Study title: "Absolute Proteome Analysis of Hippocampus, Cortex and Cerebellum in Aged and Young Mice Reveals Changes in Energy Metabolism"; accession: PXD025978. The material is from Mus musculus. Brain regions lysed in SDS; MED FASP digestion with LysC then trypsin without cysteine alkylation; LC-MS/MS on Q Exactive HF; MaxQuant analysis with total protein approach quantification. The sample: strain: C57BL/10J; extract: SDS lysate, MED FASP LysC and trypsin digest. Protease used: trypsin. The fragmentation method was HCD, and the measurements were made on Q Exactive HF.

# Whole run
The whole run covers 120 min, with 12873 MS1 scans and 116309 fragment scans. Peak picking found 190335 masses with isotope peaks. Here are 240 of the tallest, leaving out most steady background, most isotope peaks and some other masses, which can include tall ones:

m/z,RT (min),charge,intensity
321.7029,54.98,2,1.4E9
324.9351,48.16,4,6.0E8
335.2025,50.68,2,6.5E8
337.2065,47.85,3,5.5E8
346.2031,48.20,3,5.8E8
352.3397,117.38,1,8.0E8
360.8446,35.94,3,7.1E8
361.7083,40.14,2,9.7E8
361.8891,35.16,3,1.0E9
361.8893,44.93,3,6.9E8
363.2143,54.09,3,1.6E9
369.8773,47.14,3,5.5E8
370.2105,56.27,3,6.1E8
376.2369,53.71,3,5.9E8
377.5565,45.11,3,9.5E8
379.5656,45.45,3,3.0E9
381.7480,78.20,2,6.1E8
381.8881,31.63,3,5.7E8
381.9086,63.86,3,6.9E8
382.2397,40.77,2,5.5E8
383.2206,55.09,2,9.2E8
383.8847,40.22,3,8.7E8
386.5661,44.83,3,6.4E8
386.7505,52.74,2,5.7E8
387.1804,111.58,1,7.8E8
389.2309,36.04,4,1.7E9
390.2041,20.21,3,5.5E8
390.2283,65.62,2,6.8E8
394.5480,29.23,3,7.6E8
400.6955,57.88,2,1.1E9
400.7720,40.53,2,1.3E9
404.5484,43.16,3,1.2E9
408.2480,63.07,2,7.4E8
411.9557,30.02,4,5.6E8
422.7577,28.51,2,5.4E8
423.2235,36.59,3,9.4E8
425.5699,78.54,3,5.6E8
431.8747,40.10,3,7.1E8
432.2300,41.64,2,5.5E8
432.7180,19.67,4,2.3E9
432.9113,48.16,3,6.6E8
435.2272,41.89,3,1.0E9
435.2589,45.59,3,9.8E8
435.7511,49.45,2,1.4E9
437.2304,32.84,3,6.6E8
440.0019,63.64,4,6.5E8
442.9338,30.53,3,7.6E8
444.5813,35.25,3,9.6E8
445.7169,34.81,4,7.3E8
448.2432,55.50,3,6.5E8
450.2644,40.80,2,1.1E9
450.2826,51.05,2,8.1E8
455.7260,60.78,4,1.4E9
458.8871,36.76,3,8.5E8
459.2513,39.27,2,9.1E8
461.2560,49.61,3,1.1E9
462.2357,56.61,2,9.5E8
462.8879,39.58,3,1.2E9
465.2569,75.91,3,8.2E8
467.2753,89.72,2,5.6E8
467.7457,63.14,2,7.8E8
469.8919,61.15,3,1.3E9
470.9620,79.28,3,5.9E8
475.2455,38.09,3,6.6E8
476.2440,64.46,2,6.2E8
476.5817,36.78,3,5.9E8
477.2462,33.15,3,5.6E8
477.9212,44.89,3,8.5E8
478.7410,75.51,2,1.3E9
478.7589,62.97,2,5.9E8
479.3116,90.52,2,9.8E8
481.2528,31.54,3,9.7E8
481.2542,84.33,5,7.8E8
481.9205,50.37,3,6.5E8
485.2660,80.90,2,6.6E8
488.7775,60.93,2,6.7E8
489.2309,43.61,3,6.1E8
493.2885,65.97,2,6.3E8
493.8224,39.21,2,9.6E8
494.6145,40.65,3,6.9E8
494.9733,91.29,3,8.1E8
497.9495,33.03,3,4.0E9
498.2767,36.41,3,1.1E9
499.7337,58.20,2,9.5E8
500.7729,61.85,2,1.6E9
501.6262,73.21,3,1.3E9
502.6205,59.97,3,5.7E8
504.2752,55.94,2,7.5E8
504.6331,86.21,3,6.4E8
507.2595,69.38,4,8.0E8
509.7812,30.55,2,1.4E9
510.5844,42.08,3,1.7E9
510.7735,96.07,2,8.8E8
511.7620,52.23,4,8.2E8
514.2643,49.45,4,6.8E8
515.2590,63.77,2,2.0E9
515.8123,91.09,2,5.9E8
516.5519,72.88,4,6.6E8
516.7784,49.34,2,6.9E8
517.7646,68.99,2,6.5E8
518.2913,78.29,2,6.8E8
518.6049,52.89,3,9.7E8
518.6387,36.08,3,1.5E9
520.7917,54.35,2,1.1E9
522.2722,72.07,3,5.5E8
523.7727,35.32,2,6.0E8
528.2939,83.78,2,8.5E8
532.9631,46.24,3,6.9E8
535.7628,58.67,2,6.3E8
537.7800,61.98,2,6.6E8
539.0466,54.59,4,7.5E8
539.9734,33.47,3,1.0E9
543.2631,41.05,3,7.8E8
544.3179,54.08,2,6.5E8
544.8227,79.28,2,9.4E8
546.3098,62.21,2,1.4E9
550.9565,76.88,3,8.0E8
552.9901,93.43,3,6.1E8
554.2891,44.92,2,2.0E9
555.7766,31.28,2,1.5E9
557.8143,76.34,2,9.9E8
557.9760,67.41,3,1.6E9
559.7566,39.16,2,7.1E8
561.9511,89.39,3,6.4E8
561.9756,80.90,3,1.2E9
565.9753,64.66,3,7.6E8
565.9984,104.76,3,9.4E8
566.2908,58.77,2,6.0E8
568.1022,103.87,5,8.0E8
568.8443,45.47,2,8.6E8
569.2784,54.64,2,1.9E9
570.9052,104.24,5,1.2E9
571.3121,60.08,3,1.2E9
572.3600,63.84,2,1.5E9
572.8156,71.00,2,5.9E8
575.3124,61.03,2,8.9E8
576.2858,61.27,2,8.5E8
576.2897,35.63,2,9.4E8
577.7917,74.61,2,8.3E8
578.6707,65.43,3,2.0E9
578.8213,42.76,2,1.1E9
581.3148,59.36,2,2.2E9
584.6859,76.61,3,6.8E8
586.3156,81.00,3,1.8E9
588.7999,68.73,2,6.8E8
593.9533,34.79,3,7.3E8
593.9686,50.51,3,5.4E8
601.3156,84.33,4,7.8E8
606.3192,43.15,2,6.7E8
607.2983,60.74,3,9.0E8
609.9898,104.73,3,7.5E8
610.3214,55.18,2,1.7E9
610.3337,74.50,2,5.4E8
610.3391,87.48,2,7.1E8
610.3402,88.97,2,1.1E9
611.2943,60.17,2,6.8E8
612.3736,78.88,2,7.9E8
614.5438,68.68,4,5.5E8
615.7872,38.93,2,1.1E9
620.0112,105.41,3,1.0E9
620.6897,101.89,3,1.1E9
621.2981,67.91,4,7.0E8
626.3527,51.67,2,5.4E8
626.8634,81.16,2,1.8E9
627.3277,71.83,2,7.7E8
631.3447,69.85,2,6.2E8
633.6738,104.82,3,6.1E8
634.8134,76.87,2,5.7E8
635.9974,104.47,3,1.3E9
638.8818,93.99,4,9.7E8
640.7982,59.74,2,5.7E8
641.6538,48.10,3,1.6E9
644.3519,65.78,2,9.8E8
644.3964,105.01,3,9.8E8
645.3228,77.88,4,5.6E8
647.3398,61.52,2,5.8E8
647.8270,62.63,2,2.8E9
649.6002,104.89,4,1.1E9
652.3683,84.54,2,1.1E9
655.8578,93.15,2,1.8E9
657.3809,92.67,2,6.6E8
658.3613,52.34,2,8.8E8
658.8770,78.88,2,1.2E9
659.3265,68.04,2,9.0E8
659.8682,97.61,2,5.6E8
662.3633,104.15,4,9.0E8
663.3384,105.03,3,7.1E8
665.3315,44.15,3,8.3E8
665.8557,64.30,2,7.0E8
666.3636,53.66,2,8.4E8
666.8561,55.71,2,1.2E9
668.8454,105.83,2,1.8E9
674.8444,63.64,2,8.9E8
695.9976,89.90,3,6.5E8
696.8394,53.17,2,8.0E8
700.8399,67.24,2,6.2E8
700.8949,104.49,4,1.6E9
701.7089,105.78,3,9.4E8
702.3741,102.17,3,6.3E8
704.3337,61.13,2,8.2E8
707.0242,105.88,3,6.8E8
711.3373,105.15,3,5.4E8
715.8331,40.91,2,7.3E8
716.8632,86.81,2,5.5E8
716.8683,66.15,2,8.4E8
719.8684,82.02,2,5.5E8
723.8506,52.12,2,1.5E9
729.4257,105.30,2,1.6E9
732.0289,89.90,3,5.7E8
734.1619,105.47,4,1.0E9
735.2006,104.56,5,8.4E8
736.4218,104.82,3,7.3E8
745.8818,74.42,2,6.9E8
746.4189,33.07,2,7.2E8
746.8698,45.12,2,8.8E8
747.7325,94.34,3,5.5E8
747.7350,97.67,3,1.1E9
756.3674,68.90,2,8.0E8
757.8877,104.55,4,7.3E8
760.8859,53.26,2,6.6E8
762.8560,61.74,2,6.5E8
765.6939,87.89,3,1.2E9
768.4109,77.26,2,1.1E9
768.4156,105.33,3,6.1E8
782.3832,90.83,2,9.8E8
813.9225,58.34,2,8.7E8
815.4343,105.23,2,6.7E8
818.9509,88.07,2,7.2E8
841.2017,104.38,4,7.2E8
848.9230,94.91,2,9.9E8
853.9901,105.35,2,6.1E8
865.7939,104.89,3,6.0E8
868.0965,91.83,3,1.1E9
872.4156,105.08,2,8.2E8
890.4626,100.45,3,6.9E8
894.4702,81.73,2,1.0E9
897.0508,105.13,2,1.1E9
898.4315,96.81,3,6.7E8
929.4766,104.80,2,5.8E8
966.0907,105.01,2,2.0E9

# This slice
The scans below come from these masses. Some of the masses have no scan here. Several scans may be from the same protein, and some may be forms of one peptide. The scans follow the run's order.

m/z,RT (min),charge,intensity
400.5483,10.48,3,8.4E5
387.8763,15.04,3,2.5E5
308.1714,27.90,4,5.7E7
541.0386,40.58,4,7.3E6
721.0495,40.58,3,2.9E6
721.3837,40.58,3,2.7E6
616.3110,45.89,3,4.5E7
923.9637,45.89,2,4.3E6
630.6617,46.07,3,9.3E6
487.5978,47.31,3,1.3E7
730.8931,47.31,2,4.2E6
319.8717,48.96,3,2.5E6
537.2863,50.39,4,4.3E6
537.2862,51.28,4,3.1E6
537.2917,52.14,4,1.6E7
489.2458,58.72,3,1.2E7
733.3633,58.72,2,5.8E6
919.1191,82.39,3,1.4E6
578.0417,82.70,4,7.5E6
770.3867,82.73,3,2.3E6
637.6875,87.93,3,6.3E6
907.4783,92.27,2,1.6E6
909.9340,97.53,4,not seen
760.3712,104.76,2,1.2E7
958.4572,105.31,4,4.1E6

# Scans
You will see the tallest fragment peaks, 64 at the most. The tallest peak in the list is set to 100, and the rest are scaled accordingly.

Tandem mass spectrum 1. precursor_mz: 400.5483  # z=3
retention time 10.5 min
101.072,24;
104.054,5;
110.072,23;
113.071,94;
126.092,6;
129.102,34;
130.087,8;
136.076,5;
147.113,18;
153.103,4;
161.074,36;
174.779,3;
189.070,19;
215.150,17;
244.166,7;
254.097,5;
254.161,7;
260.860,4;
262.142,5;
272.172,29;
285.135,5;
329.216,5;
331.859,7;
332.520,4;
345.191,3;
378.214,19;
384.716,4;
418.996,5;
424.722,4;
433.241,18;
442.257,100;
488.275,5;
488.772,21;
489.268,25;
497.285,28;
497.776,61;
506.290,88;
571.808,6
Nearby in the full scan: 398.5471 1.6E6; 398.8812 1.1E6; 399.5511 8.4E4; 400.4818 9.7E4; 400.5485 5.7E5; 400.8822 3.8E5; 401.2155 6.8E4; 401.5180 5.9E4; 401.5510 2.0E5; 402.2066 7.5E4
Assigned peaks: imm. Q (101.072) | imm. M (104.054) | y1-H2O (129.102) | y1-NH3 (130.087) | y1 (147.113) | a2 (161.074) | b2 (189.070) | y2 (244.166) | int. RP (254.161) | y5²⁺ (329.216) | y7²⁺ (442.257) | y8-H2O²⁺ (497.285) | y8-NH3²⁺ (497.776) | y8²⁺ (506.290) | y9²⁺ (571.808)
Proposed peptide: GMQPERTRPK
ID confidence: 90%

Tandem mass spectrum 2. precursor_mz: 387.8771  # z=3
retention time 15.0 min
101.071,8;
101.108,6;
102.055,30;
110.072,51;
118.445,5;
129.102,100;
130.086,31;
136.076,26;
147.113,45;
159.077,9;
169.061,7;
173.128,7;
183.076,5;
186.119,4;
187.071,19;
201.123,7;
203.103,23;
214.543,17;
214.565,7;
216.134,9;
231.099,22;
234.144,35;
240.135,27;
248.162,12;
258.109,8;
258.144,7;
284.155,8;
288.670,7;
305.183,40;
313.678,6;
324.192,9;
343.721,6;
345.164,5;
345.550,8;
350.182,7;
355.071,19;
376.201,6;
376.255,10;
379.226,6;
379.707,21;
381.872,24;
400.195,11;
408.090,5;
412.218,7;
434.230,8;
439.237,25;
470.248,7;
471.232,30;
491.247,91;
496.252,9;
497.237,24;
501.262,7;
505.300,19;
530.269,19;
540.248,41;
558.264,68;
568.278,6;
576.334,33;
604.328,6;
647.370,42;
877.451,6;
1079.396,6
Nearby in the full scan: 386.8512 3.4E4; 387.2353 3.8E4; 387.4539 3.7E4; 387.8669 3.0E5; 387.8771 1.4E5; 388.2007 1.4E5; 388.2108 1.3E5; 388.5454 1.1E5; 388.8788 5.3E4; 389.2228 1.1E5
Assigned peaks: a1 (101.071) | imm. K (101.108) | imm. E (102.055) | y1-H2O (129.102) | y1-NH3 (130.086) | y1 (147.113) | b2-NH3 (169.061) | int. GVT-H2O (240.135) | y2 (248.162) | int. GVT (258.144) | y5²⁺ (288.670) | y6²⁺ (324.192) | y3 (376.255) | y7-H2O²⁺ (379.707) | parent-H2O³⁺ (381.872) | y8²⁺ (439.237) | b5-H2O (497.237) | y4 (505.300) | b6-H2O (568.278) | y5 (576.334) | y6 (647.370) | y8 (877.451)
Proposed peptide: QGVTEAAEKTK
ID confidence: 99%

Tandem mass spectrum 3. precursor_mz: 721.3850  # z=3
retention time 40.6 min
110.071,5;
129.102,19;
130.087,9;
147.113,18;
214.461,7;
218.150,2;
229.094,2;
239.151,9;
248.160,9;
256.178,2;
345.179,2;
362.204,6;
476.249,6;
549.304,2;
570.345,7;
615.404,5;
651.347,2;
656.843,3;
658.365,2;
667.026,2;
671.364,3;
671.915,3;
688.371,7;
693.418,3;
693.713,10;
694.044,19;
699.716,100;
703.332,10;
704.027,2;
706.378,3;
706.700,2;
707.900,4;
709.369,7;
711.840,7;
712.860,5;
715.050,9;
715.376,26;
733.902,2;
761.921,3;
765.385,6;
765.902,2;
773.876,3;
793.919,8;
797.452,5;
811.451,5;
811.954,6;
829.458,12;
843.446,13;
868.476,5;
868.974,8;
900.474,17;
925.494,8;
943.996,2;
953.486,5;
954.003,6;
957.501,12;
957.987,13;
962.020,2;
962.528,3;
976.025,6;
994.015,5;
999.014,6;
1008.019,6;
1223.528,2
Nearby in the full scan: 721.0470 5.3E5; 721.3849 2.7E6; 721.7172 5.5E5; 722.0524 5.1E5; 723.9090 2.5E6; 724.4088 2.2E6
Assigned peaks: y1-H2O (129.102) | y1-NH3 (130.087) | y1 (147.113) | b2-NH3 (239.151) | y2 (248.160) | b2 (256.178) | y3-NH3 (345.179) | y3 (362.204) | y4 (476.249) | b5 (615.404) | parent-CH4SO³⁺ (699.716) | parent-H2O³⁺ (715.050) | parent-NH3³⁺ (715.376) | y14²⁺ (773.876) | b14²⁺ (793.919) | b15²⁺ (843.446) | b16²⁺ (900.474) | y17²⁺ (953.486) | b17²⁺ (957.501) | b18-H2O²⁺ (999.014) | b18²⁺ (1008.019)
Proposed peptide: VRIFVPARNNM[Oxidation]QSGVNNTK picked at isotope +1
ID confidence: 80%
Alternatives: VRIFVP[Oxidation]ARNNMQSGVNNTK picked at isotope +1 5%
The fragments leave the site open.

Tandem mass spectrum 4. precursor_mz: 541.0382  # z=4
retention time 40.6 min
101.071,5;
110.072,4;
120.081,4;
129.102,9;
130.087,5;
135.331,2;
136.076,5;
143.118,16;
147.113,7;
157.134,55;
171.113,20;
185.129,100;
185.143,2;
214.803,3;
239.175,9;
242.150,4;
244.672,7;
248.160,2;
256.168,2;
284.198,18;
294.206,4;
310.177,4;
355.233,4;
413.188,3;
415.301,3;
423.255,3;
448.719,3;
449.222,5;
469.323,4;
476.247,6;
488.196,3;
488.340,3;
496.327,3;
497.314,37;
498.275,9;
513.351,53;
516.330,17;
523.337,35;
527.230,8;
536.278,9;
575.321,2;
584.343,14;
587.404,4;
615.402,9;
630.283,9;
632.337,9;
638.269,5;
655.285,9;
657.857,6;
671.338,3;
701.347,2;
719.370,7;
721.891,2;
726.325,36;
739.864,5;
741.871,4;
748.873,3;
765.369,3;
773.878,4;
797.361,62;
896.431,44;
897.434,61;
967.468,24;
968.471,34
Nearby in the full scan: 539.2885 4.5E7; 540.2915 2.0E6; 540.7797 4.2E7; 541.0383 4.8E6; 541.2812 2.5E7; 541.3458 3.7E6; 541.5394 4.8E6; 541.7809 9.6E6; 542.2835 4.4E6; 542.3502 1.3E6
Assigned peaks: imm. Q (101.071) | b2-NH3²⁺ (120.081) | y1-H2O (129.102) | y1-NH3 (130.087) | y1 (147.113) | y2 (248.160) | y4 (476.247) | b4 (516.330) | y5 (575.321) | b10²⁺ (584.343) | a5 (587.404) | b5 (615.402) | y6 (632.337) | b11²⁺ (657.857) | y7-H2O (701.347) | y7 (719.370) | b12²⁺ (721.891) | y14-CH4SO²⁺ (741.871) | y14-NH3²⁺ (765.369) | y14²⁺ (773.878)
Proposed peptide: VRIFVPARNNM[Oxidation]QSGVNNTK
ID confidence: 90%
Likely co-fragmented peptide: IAVAAQNCYK, charge 2, m/z 540.78; its peaks: b2 (185.129) | b3 (284.198) | y2 (310.177) | b4 (355.233) | y3 (413.188) | y4 (527.230) | y5 (655.285) | y6 (726.325) | y7 (797.361) | y8 (896.431) | y9 (967.468)

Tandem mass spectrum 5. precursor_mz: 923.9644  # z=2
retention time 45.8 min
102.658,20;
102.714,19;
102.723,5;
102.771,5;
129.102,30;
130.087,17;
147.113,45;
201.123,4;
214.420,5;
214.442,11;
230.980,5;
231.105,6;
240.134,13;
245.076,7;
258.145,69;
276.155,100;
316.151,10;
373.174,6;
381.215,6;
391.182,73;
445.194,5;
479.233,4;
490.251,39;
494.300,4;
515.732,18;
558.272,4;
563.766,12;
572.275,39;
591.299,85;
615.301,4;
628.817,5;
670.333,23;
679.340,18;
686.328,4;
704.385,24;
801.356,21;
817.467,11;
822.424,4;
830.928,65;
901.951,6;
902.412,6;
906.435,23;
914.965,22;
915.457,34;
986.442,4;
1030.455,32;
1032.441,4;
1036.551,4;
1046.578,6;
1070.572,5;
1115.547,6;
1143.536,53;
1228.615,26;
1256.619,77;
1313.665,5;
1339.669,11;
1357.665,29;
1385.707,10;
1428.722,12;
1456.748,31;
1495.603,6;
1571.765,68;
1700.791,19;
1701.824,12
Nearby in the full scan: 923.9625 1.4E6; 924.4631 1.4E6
Assigned peaks: y1-H2O (129.102) | y1-NH3 (130.087) | y1 (147.113) | int. TV (201.123) | int. DE (245.076) | y2-H2O (258.145) | y2 (276.155) | int. TVD (316.151) | y3-H2O (373.174) | y3 (391.182) | int. TVDE (445.194) | y4 (490.251) | b9²⁺ (515.732) | b10-NH3²⁺ (563.766) | b10²⁺ (572.275) | y5 (591.299) | b11²⁺ (628.817) | b12-H2O²⁺ (670.333) | b12²⁺ (679.340) | b6 (686.328) | y6 (704.385) | b7 (801.356) | y7 (817.467) | y14-NH3²⁺ (822.424) | y14²⁺ (830.928) | parent-H2O²⁺ (914.965) | parent-NH3²⁺ (915.457) | b9 (1030.455) | y9 (1046.578) | a10 (1115.547) | b10 (1143.536) | b11 (1256.619) | b12-H2O (1339.669) | b12 (1357.665) | b13 (1456.748) | b14 (1571.765) | b15 (1700.791)
Proposed peptide: ADNQTRDTQLITVDEK
ID confidence: 99%

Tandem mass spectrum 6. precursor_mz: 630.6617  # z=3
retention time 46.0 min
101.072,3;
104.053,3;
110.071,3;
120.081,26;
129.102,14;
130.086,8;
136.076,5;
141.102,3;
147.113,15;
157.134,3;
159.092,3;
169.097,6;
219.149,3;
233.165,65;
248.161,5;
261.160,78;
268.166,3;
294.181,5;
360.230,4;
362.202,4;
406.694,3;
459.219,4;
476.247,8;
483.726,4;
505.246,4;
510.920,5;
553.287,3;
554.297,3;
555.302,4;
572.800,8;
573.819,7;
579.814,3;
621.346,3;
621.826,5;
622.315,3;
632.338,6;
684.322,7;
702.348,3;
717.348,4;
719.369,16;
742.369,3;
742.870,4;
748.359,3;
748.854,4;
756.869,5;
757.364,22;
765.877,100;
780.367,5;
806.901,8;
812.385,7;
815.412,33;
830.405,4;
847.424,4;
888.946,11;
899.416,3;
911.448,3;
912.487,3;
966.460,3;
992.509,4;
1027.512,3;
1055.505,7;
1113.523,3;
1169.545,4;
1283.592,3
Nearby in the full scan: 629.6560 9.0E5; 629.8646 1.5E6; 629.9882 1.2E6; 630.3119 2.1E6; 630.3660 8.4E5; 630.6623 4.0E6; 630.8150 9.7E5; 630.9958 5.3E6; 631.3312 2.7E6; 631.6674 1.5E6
Against scan 4, the neutral mass is about 271.16 Da lighter. Recurring here: scan 4's y1, y2, y4, y6 and y7.
Assigned peaks: imm. Q (101.072) | imm. M (104.053) | imm. F (120.081) | y1-H2O (129.102) | y1-NH3 (130.086) | int. PA-CO (141.102) | y1 (147.113) | int. PA (169.097) | a2 (233.165) | y2 (248.161) | b2 (261.160) | int. VPA (268.166) | b3 (360.230) | y3 (362.202) | y4-NH3 (459.219) | y4 (476.247) | y14³⁺ (510.920) | int. PARNN (553.287) | y6 (632.338) | int. PARNNM (684.322) | y7-NH3 (702.348) | y13²⁺ (717.348) | y7 (719.369) | y14-H2O²⁺ (756.869) | y14-NH3²⁺ (757.364) | y14²⁺ (765.877) | y15-NH3²⁺ (806.901) | y15²⁺ (815.412) | y8-NH3 (830.405) | y8 (847.424) | y16²⁺ (888.946)
Proposed peptide: IFVPARNNMQSGVNNTK
ID confidence: 99%

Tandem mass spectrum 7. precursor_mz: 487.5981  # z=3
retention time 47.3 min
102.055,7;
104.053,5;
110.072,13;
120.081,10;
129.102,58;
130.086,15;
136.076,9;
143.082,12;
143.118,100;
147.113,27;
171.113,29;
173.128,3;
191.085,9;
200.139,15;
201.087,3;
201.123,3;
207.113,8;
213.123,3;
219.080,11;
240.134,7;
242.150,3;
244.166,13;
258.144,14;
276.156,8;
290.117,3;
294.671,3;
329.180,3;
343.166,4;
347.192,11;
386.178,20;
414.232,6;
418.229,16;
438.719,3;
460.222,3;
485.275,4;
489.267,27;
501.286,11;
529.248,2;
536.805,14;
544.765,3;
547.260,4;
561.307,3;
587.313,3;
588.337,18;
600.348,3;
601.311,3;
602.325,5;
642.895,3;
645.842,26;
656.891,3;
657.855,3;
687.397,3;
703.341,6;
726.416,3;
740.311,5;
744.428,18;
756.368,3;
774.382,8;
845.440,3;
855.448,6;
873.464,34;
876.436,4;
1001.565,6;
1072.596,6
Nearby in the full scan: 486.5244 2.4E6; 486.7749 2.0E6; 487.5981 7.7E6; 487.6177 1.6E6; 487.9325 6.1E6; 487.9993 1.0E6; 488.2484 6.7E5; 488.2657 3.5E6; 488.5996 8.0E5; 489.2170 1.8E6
Assigned peaks: imm. E (102.055) | imm. M (104.053) | y1-H2O (129.102) | y1-NH3 (130.086) | int. AA (143.082) | a2 (143.118) | y1 (147.113) | b2 (171.113) | int. LS-CO (173.128) | int. SM-CO (191.085) | int. AK (200.139) | int. AE (201.087) | int. LS (201.123) | int. SM (219.080) | b3-H2O (240.134) | int. VAA (242.150) | b3 (258.144) | y2 (276.156) | int. SMA (290.117) | y6²⁺ (294.671) | y3-H2O (329.180) | y3 (347.192) | int. KEGV (414.232) | y4 (418.229) | b5 (460.222) | y5 (489.267) | y10²⁺ (501.286) | y11²⁺ (536.805) | y6 (588.337) | y12²⁺ (602.325) | y13²⁺ (645.842) | y7 (687.397) | y8-H2O (726.416) | y8 (744.428) | b8-H2O (756.368) | b8 (774.382) | y10 (1001.565) | y11 (1072.596)
Proposed peptide: GLSMAKEGVVAAAEK
ID confidence: 99%

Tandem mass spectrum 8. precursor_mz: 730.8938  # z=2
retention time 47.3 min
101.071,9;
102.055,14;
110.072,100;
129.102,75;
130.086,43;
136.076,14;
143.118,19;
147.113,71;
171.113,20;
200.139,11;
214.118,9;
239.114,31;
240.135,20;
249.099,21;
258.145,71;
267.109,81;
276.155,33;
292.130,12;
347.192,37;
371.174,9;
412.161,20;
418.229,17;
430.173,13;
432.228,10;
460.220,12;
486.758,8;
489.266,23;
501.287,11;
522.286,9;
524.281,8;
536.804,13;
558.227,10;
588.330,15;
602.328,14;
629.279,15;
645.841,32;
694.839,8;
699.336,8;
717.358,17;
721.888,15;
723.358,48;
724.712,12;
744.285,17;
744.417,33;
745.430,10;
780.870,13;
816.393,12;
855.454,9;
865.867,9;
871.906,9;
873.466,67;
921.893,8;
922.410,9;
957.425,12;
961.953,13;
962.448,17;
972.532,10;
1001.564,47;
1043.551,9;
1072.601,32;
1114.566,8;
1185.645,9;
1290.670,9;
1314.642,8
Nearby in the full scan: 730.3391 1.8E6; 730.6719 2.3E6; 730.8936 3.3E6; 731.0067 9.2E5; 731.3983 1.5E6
Same neutral mass as scan 7, at another charge and at about the same time. The peaks in common include scan 7's y6, y8, y10, y10²⁺, y11, y11²⁺, y12²⁺ and y13²⁺.
Assigned peaks: imm. E (102.055) | y1-H2O (129.102) | y1-NH3 (130.086) | a2 (143.118) | y1 (147.113) | b2 (171.113) | int. AK (200.139) | int. AAA (214.118) | b3-H2O (240.135) | b3 (258.145) | y2 (276.155) | y3 (347.192) | b4-H2O (371.174) | y4 (418.229) | a5 (432.228) | b5 (460.220) | b10²⁺ (486.758) | y5 (489.266) | y10²⁺ (501.287) | b11²⁺ (522.286) | y11²⁺ (536.804) | y6 (588.330) | y12²⁺ (602.328) | y13²⁺ (645.841) | b7 (717.358) | parent-H2O²⁺ (721.888) | y8 (744.417) | b9-H2O (855.454) | b10 (972.532) | y10 (1001.564) | b11 (1043.551) | y11 (1072.601) | b13 (1185.645) | y13 (1290.670)
Proposed peptide: GLSMAKEGVVAAAEK
ID confidence: 99%

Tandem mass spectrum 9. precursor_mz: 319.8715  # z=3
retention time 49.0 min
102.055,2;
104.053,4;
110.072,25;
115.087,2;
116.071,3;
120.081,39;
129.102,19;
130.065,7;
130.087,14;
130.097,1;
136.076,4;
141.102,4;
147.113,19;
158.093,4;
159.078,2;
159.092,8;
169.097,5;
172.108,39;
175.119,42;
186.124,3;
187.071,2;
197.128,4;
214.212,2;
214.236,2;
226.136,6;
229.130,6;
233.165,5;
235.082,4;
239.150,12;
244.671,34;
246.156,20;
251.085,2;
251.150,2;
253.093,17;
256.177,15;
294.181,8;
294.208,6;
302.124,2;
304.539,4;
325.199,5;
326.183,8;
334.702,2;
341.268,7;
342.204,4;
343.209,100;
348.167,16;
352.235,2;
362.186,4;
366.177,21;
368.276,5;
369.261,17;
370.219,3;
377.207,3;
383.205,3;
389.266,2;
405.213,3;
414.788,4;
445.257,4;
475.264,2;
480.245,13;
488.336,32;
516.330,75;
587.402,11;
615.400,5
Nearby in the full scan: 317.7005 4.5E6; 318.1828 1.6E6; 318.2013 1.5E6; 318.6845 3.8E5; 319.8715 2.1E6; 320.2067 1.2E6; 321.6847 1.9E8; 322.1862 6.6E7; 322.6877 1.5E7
Compared with scan 4, the neutral mass is about 1203.53 Da lighter. The peaks in common include that scan's b4 and b5. Moved by the same mass, divided by the ion's charge: scan 4's y14²⁺ to 172.108 (y3²⁺ here).
Assigned peaks: b2-NH3²⁺ (120.081) | int. PA-CO (141.102) | y1-NH3 (158.093) | int. PA (169.097) | y3²⁺ (172.108) | y1 (175.119) | int. VP (197.128) | y2-NH3 (229.130) | b2-NH3 (239.150) | y2 (246.156) | b2 (256.177) | y3-H2O (325.199) | y3-NH3 (326.183) | a3 (341.268) | y3 (343.209) | b3-NH3 (352.235) | b3 (369.261) | a4 (488.336) | b4 (516.330) | a5 (587.402) | b5 (615.400)
Proposed peptide: VRIFVPAR
ID confidence: 99%

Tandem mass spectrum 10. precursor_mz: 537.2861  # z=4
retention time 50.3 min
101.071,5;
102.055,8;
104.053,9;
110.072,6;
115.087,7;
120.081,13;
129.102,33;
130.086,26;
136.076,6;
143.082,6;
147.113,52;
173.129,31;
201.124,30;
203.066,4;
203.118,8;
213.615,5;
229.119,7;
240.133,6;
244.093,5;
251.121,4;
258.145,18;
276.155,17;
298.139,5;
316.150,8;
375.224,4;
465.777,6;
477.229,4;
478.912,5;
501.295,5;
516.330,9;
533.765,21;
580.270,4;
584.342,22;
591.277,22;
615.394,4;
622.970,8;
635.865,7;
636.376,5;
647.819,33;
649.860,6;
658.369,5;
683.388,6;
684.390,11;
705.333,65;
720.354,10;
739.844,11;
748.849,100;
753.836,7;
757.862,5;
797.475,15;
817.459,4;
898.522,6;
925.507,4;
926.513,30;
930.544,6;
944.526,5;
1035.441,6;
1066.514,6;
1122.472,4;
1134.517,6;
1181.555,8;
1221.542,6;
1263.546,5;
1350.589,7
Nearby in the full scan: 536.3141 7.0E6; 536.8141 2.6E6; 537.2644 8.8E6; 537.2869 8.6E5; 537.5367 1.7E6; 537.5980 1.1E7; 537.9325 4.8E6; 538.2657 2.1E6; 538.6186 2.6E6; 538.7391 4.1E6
Compared with scan 4, the neutral mass is about 15.01 Da lighter. The peaks in common include that scan's b4, b5, b10²⁺ and y1.
Assigned peaks: imm. Q (101.071) | imm. M (104.053) | b2-NH3²⁺ (120.081) | y1-H2O (129.102) | y1-NH3 (130.086) | y1 (147.113) | y4 (477.229) | b4 (516.330) | b10²⁺ (584.342) | b5 (615.394) | b11²⁺ (649.860) | y7 (720.354) | y14-NH3²⁺ (757.862)
Proposed peptide: VRIFVPARNNMQSGVN[Deamidated]NTK
ID confidence: 55%
Alternatives: VRIFVPARNNMQSGVNN[Deamidated]TK 35%
The fragments leave the site open.

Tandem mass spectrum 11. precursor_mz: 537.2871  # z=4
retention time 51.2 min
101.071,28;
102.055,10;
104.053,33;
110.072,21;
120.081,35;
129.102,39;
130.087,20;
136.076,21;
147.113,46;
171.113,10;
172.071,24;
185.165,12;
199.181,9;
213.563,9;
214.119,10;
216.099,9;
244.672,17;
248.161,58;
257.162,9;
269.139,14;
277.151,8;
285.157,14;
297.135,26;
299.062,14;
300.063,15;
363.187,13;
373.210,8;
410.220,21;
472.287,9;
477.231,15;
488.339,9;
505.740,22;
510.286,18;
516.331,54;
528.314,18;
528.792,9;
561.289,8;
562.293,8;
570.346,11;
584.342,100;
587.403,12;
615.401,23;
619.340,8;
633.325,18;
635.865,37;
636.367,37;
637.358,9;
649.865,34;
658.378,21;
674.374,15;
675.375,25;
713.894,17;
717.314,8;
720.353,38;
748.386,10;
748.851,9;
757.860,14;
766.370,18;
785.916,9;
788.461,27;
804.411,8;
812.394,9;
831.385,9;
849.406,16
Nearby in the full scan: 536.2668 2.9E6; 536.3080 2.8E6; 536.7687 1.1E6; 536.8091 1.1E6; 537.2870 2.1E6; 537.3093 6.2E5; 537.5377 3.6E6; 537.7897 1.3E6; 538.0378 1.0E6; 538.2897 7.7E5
Relative to scan 4, the neutral mass is about 15.00 Da lighter. Recurring here: scan 4's b4, b5, b10²⁺, y1 and y2. Shifted by that mass, divided by the ion's charge: scan 4's y14²⁺ to 766.370.
Assigned peaks: imm. Q (101.071) | imm. M (104.053) | b2-NH3²⁺ (120.081) | y1-H2O (129.102) | y1-NH3 (130.087) | y1 (147.113) | int. VN (214.119) | int. QS (216.099) | y2 (248.161) | y3 (363.187) | y4 (477.231) | a4 (488.339) | b4 (516.331) | b10²⁺ (584.342) | a5 (587.403) | b5 (615.401) | y6 (633.325) | b11²⁺ (649.865) | b12²⁺ (713.894) | y7 (720.353) | y14-NH3²⁺ (757.860) | y14²⁺ (766.370) | b14²⁺ (785.916) | y8-NH3 (831.385)
Proposed peptide: VRIFVPARNNMQSGVNN[Deamidated]TK
ID confidence: 95%

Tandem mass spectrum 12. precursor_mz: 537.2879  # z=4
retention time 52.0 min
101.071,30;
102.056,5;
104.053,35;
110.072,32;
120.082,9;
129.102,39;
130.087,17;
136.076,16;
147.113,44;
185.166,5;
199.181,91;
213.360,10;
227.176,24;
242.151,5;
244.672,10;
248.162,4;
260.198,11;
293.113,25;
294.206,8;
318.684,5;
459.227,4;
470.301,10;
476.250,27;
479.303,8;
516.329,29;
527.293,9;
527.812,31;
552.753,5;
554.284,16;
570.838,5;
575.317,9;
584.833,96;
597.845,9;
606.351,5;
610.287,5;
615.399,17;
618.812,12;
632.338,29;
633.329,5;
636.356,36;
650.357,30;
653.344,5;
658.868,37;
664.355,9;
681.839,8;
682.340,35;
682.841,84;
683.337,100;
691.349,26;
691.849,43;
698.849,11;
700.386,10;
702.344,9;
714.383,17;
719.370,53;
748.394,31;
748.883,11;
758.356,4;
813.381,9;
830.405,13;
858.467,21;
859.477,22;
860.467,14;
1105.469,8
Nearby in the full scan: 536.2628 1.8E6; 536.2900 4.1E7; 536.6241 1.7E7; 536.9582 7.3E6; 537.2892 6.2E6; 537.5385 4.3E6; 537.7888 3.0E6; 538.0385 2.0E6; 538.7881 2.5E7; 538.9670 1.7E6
The same precursor as scan 11. A modification may sit on another residue here, which would move the fragments between the two sites. Recurring here: scan 11's b4, b5, y1 and y2.
Assigned peaks: imm. Q (101.071) | imm. M (104.053) | imm. F (120.082) | y1-H2O (129.102) | y1-NH3 (130.087) | y1 (147.113) | y2 (248.162) | y4-NH3 (459.227) | b8²⁺ (470.301) | y4 (476.250) | b4 (516.329) | b9²⁺ (527.812) | y5 (575.317) | b10²⁺ (584.833) | b5 (615.399) | y6 (632.338) | b11²⁺ (650.357) | y7-NH3 (702.344) | b12²⁺ (714.383) | y7 (719.370) | y8-NH3 (830.405)
Proposed peptide: VRIFVPARN[Deamidated]NMQSGVNNTK
ID confidence: 90%
Alternatives: VRIFVPARNN[Deamidated]MQSGVNNTK 10%
The fragments leave the site open.

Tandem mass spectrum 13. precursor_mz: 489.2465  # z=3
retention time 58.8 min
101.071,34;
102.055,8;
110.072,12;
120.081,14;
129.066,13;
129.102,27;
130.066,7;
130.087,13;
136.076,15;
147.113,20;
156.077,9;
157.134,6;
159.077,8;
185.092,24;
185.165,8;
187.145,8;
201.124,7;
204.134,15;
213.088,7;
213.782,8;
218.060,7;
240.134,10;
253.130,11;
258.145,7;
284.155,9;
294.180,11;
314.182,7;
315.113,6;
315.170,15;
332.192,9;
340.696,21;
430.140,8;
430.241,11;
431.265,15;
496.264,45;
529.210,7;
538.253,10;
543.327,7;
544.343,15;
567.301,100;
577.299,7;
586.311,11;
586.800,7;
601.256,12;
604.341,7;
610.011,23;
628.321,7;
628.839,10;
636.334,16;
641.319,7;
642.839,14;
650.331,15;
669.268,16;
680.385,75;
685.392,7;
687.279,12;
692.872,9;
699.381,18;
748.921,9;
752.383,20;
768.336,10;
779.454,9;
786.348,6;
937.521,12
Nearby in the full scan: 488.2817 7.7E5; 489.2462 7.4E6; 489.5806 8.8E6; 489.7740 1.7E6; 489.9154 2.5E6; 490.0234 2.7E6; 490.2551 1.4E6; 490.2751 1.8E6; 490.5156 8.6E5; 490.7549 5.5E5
Assigned peaks: imm. H (110.072) | y1 (156.077) | int. GT (159.077) | a2 (185.092) | int. TV (201.124) | b2 (213.088) | int. NC (218.060) | int. VGT-H2O (240.134) | y2 (253.130) | int. VGT (258.145) | y5²⁺ (284.155) | int. PNC (315.113) | y6²⁺ (340.696) | b4 (430.140) | y4 (496.264) | b5 (529.210) | y5 (567.301) | b7-H2O (669.268) | y6 (680.385) | b7 (687.279) | b8-H2O (768.336) | y7 (779.454) | b8 (786.348) | y9 (937.521)
Proposed peptide: DPNCVGTVLASRPH
ID confidence: 99%

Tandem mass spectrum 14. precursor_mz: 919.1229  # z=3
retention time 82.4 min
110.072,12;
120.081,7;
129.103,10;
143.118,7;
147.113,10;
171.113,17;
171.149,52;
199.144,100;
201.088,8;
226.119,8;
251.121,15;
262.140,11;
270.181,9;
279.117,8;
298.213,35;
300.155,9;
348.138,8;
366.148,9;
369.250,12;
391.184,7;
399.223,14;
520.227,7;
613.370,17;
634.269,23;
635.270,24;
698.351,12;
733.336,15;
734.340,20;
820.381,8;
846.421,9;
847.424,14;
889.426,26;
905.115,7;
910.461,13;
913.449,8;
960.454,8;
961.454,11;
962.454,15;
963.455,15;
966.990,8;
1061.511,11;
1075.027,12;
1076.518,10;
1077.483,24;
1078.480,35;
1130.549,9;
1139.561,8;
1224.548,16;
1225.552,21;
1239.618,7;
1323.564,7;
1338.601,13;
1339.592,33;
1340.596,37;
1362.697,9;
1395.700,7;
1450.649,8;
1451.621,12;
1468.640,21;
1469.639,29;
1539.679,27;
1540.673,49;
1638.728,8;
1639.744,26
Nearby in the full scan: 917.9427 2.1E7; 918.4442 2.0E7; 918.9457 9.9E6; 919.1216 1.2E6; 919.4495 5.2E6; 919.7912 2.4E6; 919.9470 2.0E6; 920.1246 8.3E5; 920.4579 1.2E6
Assigned peaks: imm. F (120.081) | y1-H2O (129.103) | y1 (147.113) | a2 (251.121) | b2 (279.117) | b3-H2O (348.138) | b3 (366.148) | y5 (613.370) | parent-NH3³⁺ (913.449) | y17²⁺ (966.990) | y19²⁺ (1075.027) | y20-NH3²⁺ (1130.549)
Proposed peptide: MFSLQSEGDEQQGSRYSVIPQIQK
ID confidence: 90%
Likely co-fragmented peptide: VVVAENFDDIVNEEDK, charge 2, m/z 917.95; its peaks: b2 (199.144) | y2 (262.140) | b3 (298.213) | b4 (369.250) | y3 (391.184) | y4 (520.227) | y5 (634.269) | y6 (733.336) | y7 (846.421) | y8 (961.454)

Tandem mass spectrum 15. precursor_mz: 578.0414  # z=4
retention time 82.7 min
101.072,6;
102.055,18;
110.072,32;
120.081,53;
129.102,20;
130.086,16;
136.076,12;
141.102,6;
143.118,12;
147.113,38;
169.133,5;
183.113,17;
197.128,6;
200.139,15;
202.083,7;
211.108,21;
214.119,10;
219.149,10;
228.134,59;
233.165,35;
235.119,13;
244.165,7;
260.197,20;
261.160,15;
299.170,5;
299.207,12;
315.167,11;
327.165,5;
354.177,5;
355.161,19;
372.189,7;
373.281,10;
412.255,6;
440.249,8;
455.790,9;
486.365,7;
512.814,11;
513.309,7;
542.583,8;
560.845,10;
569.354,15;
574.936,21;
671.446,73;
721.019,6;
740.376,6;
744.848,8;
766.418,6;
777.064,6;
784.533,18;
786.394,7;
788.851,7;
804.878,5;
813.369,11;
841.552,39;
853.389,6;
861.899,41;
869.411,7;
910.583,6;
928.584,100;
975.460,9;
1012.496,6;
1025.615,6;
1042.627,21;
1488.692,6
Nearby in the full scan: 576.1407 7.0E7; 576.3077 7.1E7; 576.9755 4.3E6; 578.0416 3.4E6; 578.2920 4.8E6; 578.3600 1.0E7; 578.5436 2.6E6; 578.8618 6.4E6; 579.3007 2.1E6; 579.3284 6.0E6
Assigned peaks: imm. E (102.055) | imm. H (110.072) | imm. F (120.081) | y1-H2O (129.102) | y1-NH3 (130.086) | imm. Y (136.076) | y1 (147.113) | int. VGG (214.119) | a2 (233.165) | b2 (261.160) | y13³⁺ (542.583) | y14³⁺ (574.936) | y12²⁺ (744.848) | y13²⁺ (813.369) | y14-NH3²⁺ (853.389) | y14²⁺ (861.899) | y17²⁺ (975.460) | y12 (1488.692)
Proposed peptide: IFVGGIPHNCGETELREYFK
ID confidence: 90%
Likely co-fragmented peptide: LNSGLGQLILK, charge 2, m/z 578.36; its peaks: b2 (228.134) | y2 (260.197) | b3 (315.167) | b4 (372.189) | y3 (373.281) | y4 (486.365) | y6 (671.446) | y7 (784.533) | y8 (841.552) | y9 (928.584) | y10 (1042.627)

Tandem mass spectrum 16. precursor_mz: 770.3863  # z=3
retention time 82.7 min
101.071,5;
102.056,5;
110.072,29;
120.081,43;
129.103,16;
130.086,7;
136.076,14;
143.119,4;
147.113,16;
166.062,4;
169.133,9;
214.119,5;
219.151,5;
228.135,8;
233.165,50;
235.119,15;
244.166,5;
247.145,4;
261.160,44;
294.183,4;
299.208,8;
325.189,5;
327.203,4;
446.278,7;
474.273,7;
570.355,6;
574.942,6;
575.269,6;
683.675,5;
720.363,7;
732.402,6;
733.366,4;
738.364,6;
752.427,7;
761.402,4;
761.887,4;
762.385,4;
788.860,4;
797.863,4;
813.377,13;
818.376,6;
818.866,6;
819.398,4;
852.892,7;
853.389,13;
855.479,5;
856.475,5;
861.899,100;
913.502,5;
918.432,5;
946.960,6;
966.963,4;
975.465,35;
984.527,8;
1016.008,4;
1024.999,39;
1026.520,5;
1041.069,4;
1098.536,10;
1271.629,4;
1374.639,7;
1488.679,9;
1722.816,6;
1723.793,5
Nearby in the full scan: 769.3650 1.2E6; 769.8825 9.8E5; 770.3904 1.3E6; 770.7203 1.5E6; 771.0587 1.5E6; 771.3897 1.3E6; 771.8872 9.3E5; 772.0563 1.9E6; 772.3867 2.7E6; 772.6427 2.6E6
Same neutral mass as scan 15, in a different charge state and at about the same time. Recurring here: scan 15's b2, y1, y12, y13²⁺, y14²⁺ and y17²⁺.
Assigned peaks: imm. E (102.056) | imm. H (110.072) | imm. F (120.081) | y1-H2O (129.103) | y1-NH3 (130.086) | imm. Y (136.076) | y1 (147.113) | int. VGG (214.119) | int. FV-CO (219.151) | int. GGI (228.135) | a2 (233.165) | int. PH (235.119) | int. FV (247.145) | b2 (261.160) | y2 (294.183) | int. GGIP (325.189) | int. VGGI (327.203) | a5 (446.278) | b5 (474.273) | y13²⁺ (813.377) | y14-H2O²⁺ (852.892) | y14-NH3²⁺ (853.389) | y6 (855.479) | y14²⁺ (861.899) | y15²⁺ (918.432) | y16²⁺ (946.960) | y17-NH3²⁺ (966.963) | y17²⁺ (975.465) | y7 (984.527) | y18-H2O²⁺ (1016.008) | y18²⁺ (1024.999) | y19²⁺ (1098.536) | y10 (1271.629) | y11 (1374.639) | y12 (1488.679) | y14 (1722.816)
Proposed peptide: IFVGGIPHNCGETELREYFK
ID confidence: 99%

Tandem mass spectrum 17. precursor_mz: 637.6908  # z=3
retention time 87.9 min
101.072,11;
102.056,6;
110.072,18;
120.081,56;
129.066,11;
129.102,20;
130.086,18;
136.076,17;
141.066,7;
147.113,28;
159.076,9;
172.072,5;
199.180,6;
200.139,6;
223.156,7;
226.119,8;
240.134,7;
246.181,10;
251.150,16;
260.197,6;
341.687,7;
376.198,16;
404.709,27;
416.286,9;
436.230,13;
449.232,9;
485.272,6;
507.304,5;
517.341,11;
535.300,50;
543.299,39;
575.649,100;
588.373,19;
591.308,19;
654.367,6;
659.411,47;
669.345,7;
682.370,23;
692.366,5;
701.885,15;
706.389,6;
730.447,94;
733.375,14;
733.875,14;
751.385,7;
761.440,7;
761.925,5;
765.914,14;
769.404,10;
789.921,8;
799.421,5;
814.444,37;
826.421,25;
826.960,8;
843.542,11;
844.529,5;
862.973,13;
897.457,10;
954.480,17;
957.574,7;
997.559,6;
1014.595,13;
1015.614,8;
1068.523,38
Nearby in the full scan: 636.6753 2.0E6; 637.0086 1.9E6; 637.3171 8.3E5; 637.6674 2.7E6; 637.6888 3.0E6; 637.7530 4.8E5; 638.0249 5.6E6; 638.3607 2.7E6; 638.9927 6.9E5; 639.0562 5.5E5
Assigned peaks: int. GA-CO (101.072) | imm. H (110.072) | imm. F (120.081) | int. GA (129.066) | y1-H2O (129.102) | y1-NH3 (130.086) | int. TG-H2O (141.066) | y1 (147.113) | int. TG (159.076) | int. GN (172.072) | a2 (223.156) | y2 (246.181) | b2 (251.150) | b7²⁺ (341.687) | b8-H2O²⁺ (376.198) | b9-H2O²⁺ (404.709) | y4 (416.286) | b5 (436.230) | b10²⁺ (449.232) | a6 (507.304) | b6 (535.300) | y6 (588.373) | b13²⁺ (591.308) | y7 (659.411) | b7 (682.370) | y8 (730.447) | b8-H2O (751.385) | b8 (769.404) | b9 (826.421) | b10 (897.457) | b11 (954.480) | y10 (957.574) | y11-NH3 (997.559) | y11 (1014.595) | b12 (1068.523)
Proposed peptide: HLGGAVFSGAGNIAAATGLVK
ID confidence: 99%

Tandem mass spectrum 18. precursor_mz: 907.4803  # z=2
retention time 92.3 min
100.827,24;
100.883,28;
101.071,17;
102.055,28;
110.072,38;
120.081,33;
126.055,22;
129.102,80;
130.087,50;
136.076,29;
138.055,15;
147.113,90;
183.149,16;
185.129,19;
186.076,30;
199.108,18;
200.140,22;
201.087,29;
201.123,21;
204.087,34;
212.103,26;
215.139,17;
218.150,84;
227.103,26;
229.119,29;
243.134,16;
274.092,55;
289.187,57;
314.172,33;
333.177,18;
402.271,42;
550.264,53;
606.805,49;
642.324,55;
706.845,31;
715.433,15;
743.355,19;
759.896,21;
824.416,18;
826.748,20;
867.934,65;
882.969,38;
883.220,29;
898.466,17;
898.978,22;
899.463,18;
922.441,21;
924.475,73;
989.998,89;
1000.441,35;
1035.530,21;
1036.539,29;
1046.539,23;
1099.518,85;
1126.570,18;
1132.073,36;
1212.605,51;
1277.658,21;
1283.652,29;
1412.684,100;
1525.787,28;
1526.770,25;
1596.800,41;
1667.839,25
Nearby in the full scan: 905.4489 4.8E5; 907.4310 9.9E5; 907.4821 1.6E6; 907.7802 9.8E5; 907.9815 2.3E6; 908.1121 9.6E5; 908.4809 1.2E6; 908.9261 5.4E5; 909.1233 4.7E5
Assigned peaks: imm. Q (101.071) | imm. E (102.055) | imm. F (120.081) | y1-H2O (129.102) | y1-NH3 (130.087) | y1 (147.113) | int. LA (185.129) | y2-H2O (200.140) | int. AE (201.087) | y2-NH3 (201.123) | int. EL-CO (215.139) | y2 (218.150) | int. EV (229.119) | int. EL (243.134) | y3 (289.187) | int. LAE (314.172) | y4 (402.271) | b9²⁺ (550.264) | b10²⁺ (606.805) | b11²⁺ (642.324) | b12²⁺ (706.845) | y7 (715.433) | b6 (743.355) | parent-H2O²⁺ (898.466) | b8 (1000.441) | b9 (1099.518) | b10 (1212.605) | b11 (1283.652) | b12 (1412.684) | b14 (1596.800) | b15 (1667.839)
Proposed peptide: [Gln->pyro-Glu]-QFQAERQEVLAELAAK
ID confidence: 99%

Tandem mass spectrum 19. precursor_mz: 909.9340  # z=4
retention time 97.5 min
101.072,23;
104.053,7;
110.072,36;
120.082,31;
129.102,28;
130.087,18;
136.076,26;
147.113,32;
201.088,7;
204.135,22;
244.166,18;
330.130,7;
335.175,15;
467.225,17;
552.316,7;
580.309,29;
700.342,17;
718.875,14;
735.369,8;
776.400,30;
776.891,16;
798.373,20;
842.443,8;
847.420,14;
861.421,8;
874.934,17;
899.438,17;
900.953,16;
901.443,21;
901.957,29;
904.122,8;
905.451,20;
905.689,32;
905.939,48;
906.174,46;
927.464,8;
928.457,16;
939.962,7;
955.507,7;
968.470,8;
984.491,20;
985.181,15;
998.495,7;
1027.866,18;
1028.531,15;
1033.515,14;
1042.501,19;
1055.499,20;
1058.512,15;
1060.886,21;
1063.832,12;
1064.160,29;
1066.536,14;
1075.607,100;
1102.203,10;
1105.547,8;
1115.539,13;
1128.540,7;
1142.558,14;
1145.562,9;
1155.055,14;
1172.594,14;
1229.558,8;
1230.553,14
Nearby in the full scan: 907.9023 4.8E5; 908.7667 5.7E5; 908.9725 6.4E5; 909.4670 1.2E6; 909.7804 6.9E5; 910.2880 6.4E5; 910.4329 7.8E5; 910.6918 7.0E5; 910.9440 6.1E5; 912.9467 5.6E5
Assigned peaks: a1 (101.072) | imm. M (104.053) | imm. H (110.072) | imm. F (120.082) | y1-H2O (129.102) | y1-NH3 (130.087) | y1 (147.113) | y2 (204.135) | y3 (335.175) | y12³⁺ (467.225) | y6 (700.342) | b12²⁺ (718.875) | b13²⁺ (776.400) | y7 (847.420) | parent-NH3⁴⁺ (905.689) | parent-NH3⁴⁺+i (905.939) | b18²⁺ (1055.499) | b27³⁺ (1063.832) | b27³⁺+i (1064.160) | b20²⁺ (1155.055) | y10 (1229.558) | y21-NH3²⁺ (1230.553)
Proposed peptide: QRPRGFGFITFEDEQSVDQAVNMHFHDIMGK
ID confidence: 90%

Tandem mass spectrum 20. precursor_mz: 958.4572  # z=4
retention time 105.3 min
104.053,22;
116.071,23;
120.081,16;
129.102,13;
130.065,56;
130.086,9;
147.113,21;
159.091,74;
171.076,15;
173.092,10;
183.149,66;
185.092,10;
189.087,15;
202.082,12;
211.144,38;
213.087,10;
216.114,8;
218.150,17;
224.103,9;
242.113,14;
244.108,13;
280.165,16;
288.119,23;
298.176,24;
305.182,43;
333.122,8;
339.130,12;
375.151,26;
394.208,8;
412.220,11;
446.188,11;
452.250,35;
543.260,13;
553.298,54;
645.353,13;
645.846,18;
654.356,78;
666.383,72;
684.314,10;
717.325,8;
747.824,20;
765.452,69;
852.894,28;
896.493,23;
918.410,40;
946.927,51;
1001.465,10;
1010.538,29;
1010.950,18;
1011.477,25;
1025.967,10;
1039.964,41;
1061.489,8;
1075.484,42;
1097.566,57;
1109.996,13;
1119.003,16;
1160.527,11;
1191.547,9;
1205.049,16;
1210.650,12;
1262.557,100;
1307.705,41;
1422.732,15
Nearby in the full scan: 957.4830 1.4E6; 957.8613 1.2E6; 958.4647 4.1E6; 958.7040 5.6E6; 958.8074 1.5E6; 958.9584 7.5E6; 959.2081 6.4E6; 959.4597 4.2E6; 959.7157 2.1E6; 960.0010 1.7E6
Assigned peaks: imm. M (104.053) | imm. F (120.081) | y1-H2O (129.102) | y1-NH3 (130.086) | y1 (147.113) | imm. W (159.091) | int. ST-H2O (171.076) | int. TA (173.092) | int. PL-CO (183.149) | int. DP-CO (185.092) | int. ST (189.087) | int. SN (202.082) | int. PL (211.144) | int. DP (213.087) | int. GW-CO (216.114) | y2 (218.150) | int. GW (244.108) | int. PLS-H2O (280.165) | int. TAD (288.119) | int. PLS (298.176) | y3 (305.182) | int. SNM (333.122) | int. MGW (375.151) | int. PLSN (412.220) | b7-H2O²⁺ (446.188) | y4 (452.250) | int. PLSNM (543.260) | y5 (553.298) | y12-H2O²⁺ (645.353) | y12-NH3²⁺ (645.846) | y12²⁺ (654.356) | y6 (666.383) | b17³⁺ (717.325) | b11²⁺ (747.824) | y7 (765.452) | b13²⁺ (852.894) | y8 (896.493) | b14²⁺ (918.410) | b15²⁺ (946.927) | y9 (1010.538) | b16²⁺ (1039.964) | b17²⁺ (1075.484) | y10 (1097.566) | b18-H2O²⁺ (1109.996) | b18²⁺ (1119.003) | b19-H2O²⁺ (1160.527) | b20²⁺ (1205.049) | y11 (1210.650) | b21²⁺ (1262.557) | y12 (1307.705) | y13 (1422.732)
Proposed peptide: MEFDTRERWENPLMGWASTADPLSNMVLTFSAK
ID confidence: 99%

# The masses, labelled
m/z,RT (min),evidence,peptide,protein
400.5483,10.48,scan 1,GMQPERTRPK,Dazap1
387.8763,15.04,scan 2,QGVTEAAEKTK,Sncb (or a close relative)
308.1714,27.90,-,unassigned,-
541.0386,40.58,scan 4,VRIFVPARNNM[Oxidation]QSGVNNTK,Ndufs4
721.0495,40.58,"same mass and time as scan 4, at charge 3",VRIFVPARNNM[Oxidation]QSGVNNTK,Ndufs4
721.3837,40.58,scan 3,VRIFVPARNNM[Oxidation]QSGVNNTK picked at isotope +1 (site uncertain),Ndufs4
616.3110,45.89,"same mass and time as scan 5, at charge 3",ADNQTRDTQLITVDEK,Ndufs4
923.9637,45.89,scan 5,ADNQTRDTQLITVDEK,Ndufs4
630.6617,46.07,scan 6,IFVPARNNMQSGVNNTK,Ndufs4
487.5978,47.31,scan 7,GLSMAKEGVVAAAEK,Sncb
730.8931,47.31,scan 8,GLSMAKEGVVAAAEK,Sncb
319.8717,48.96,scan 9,VRIFVPAR,Ndufs4
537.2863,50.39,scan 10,VRIFVPARNNMQSGVN[Deamidated]NTK (site uncertain),Ndufs4
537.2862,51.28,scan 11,VRIFVPARNNMQSGVNN[Deamidated]TK,Ndufs4
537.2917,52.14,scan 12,VRIFVPARN[Deamidated]NMQSGVNNTK (site uncertain),Ndufs4
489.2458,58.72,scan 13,DPNCVGTVLASRPH,Dazap1
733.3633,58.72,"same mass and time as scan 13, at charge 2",DPNCVGTVLASRPH,Dazap1
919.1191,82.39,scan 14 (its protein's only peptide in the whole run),MFSLQSEGDEQQGSRYSVIPQIQK,Fbxo4 (rests on one peptide)
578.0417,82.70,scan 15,IFVGGIPHNCGETELREYFK,Dazap1
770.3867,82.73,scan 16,IFVGGIPHNCGETELREYFK,Dazap1
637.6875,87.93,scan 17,HLGGAVFSGAGNIAAATGLVK,Sncb
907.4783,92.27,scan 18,[Gln->pyro-Glu]-QFQAERQEVLAELAAK,Gpt
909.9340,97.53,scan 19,QRPRGFGFITFEDEQSVDQAVNMHFHDIMGK,Dazap1
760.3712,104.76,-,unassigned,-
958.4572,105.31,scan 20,MEFDTRERWENPLMGWASTADPLSNMVLTFSAK,Ndufs4

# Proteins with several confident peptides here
- Scans 1, 13, 15, 16 and 19: 4 peptides of DAZ-associated protein 1 (Dazap1, Q9JII5). These scans cover residues 60-73, 89-98, 115-134 and 151-181 of its 406 residues.
- Scans 2, 7, 8 and 17: 3 peptides of Beta-synuclein (Sncb, Q91ZZ3). These scans cover residues 7-21, 24-34 and 64-84 of its 133 residues. 1 of the peptides could also come from a close relative.
- Scans 3, 4, 5, 6, 9, 10, 11, 12 and 20: 5 peptides of NADH dehydrogenase [ubiquinone] iron-sulfur protein 4, mitochondrial (Ndufs4, Q9CXZ1). These scans cover residues 43-58, 77-95 and 99-131 of its 175 residues.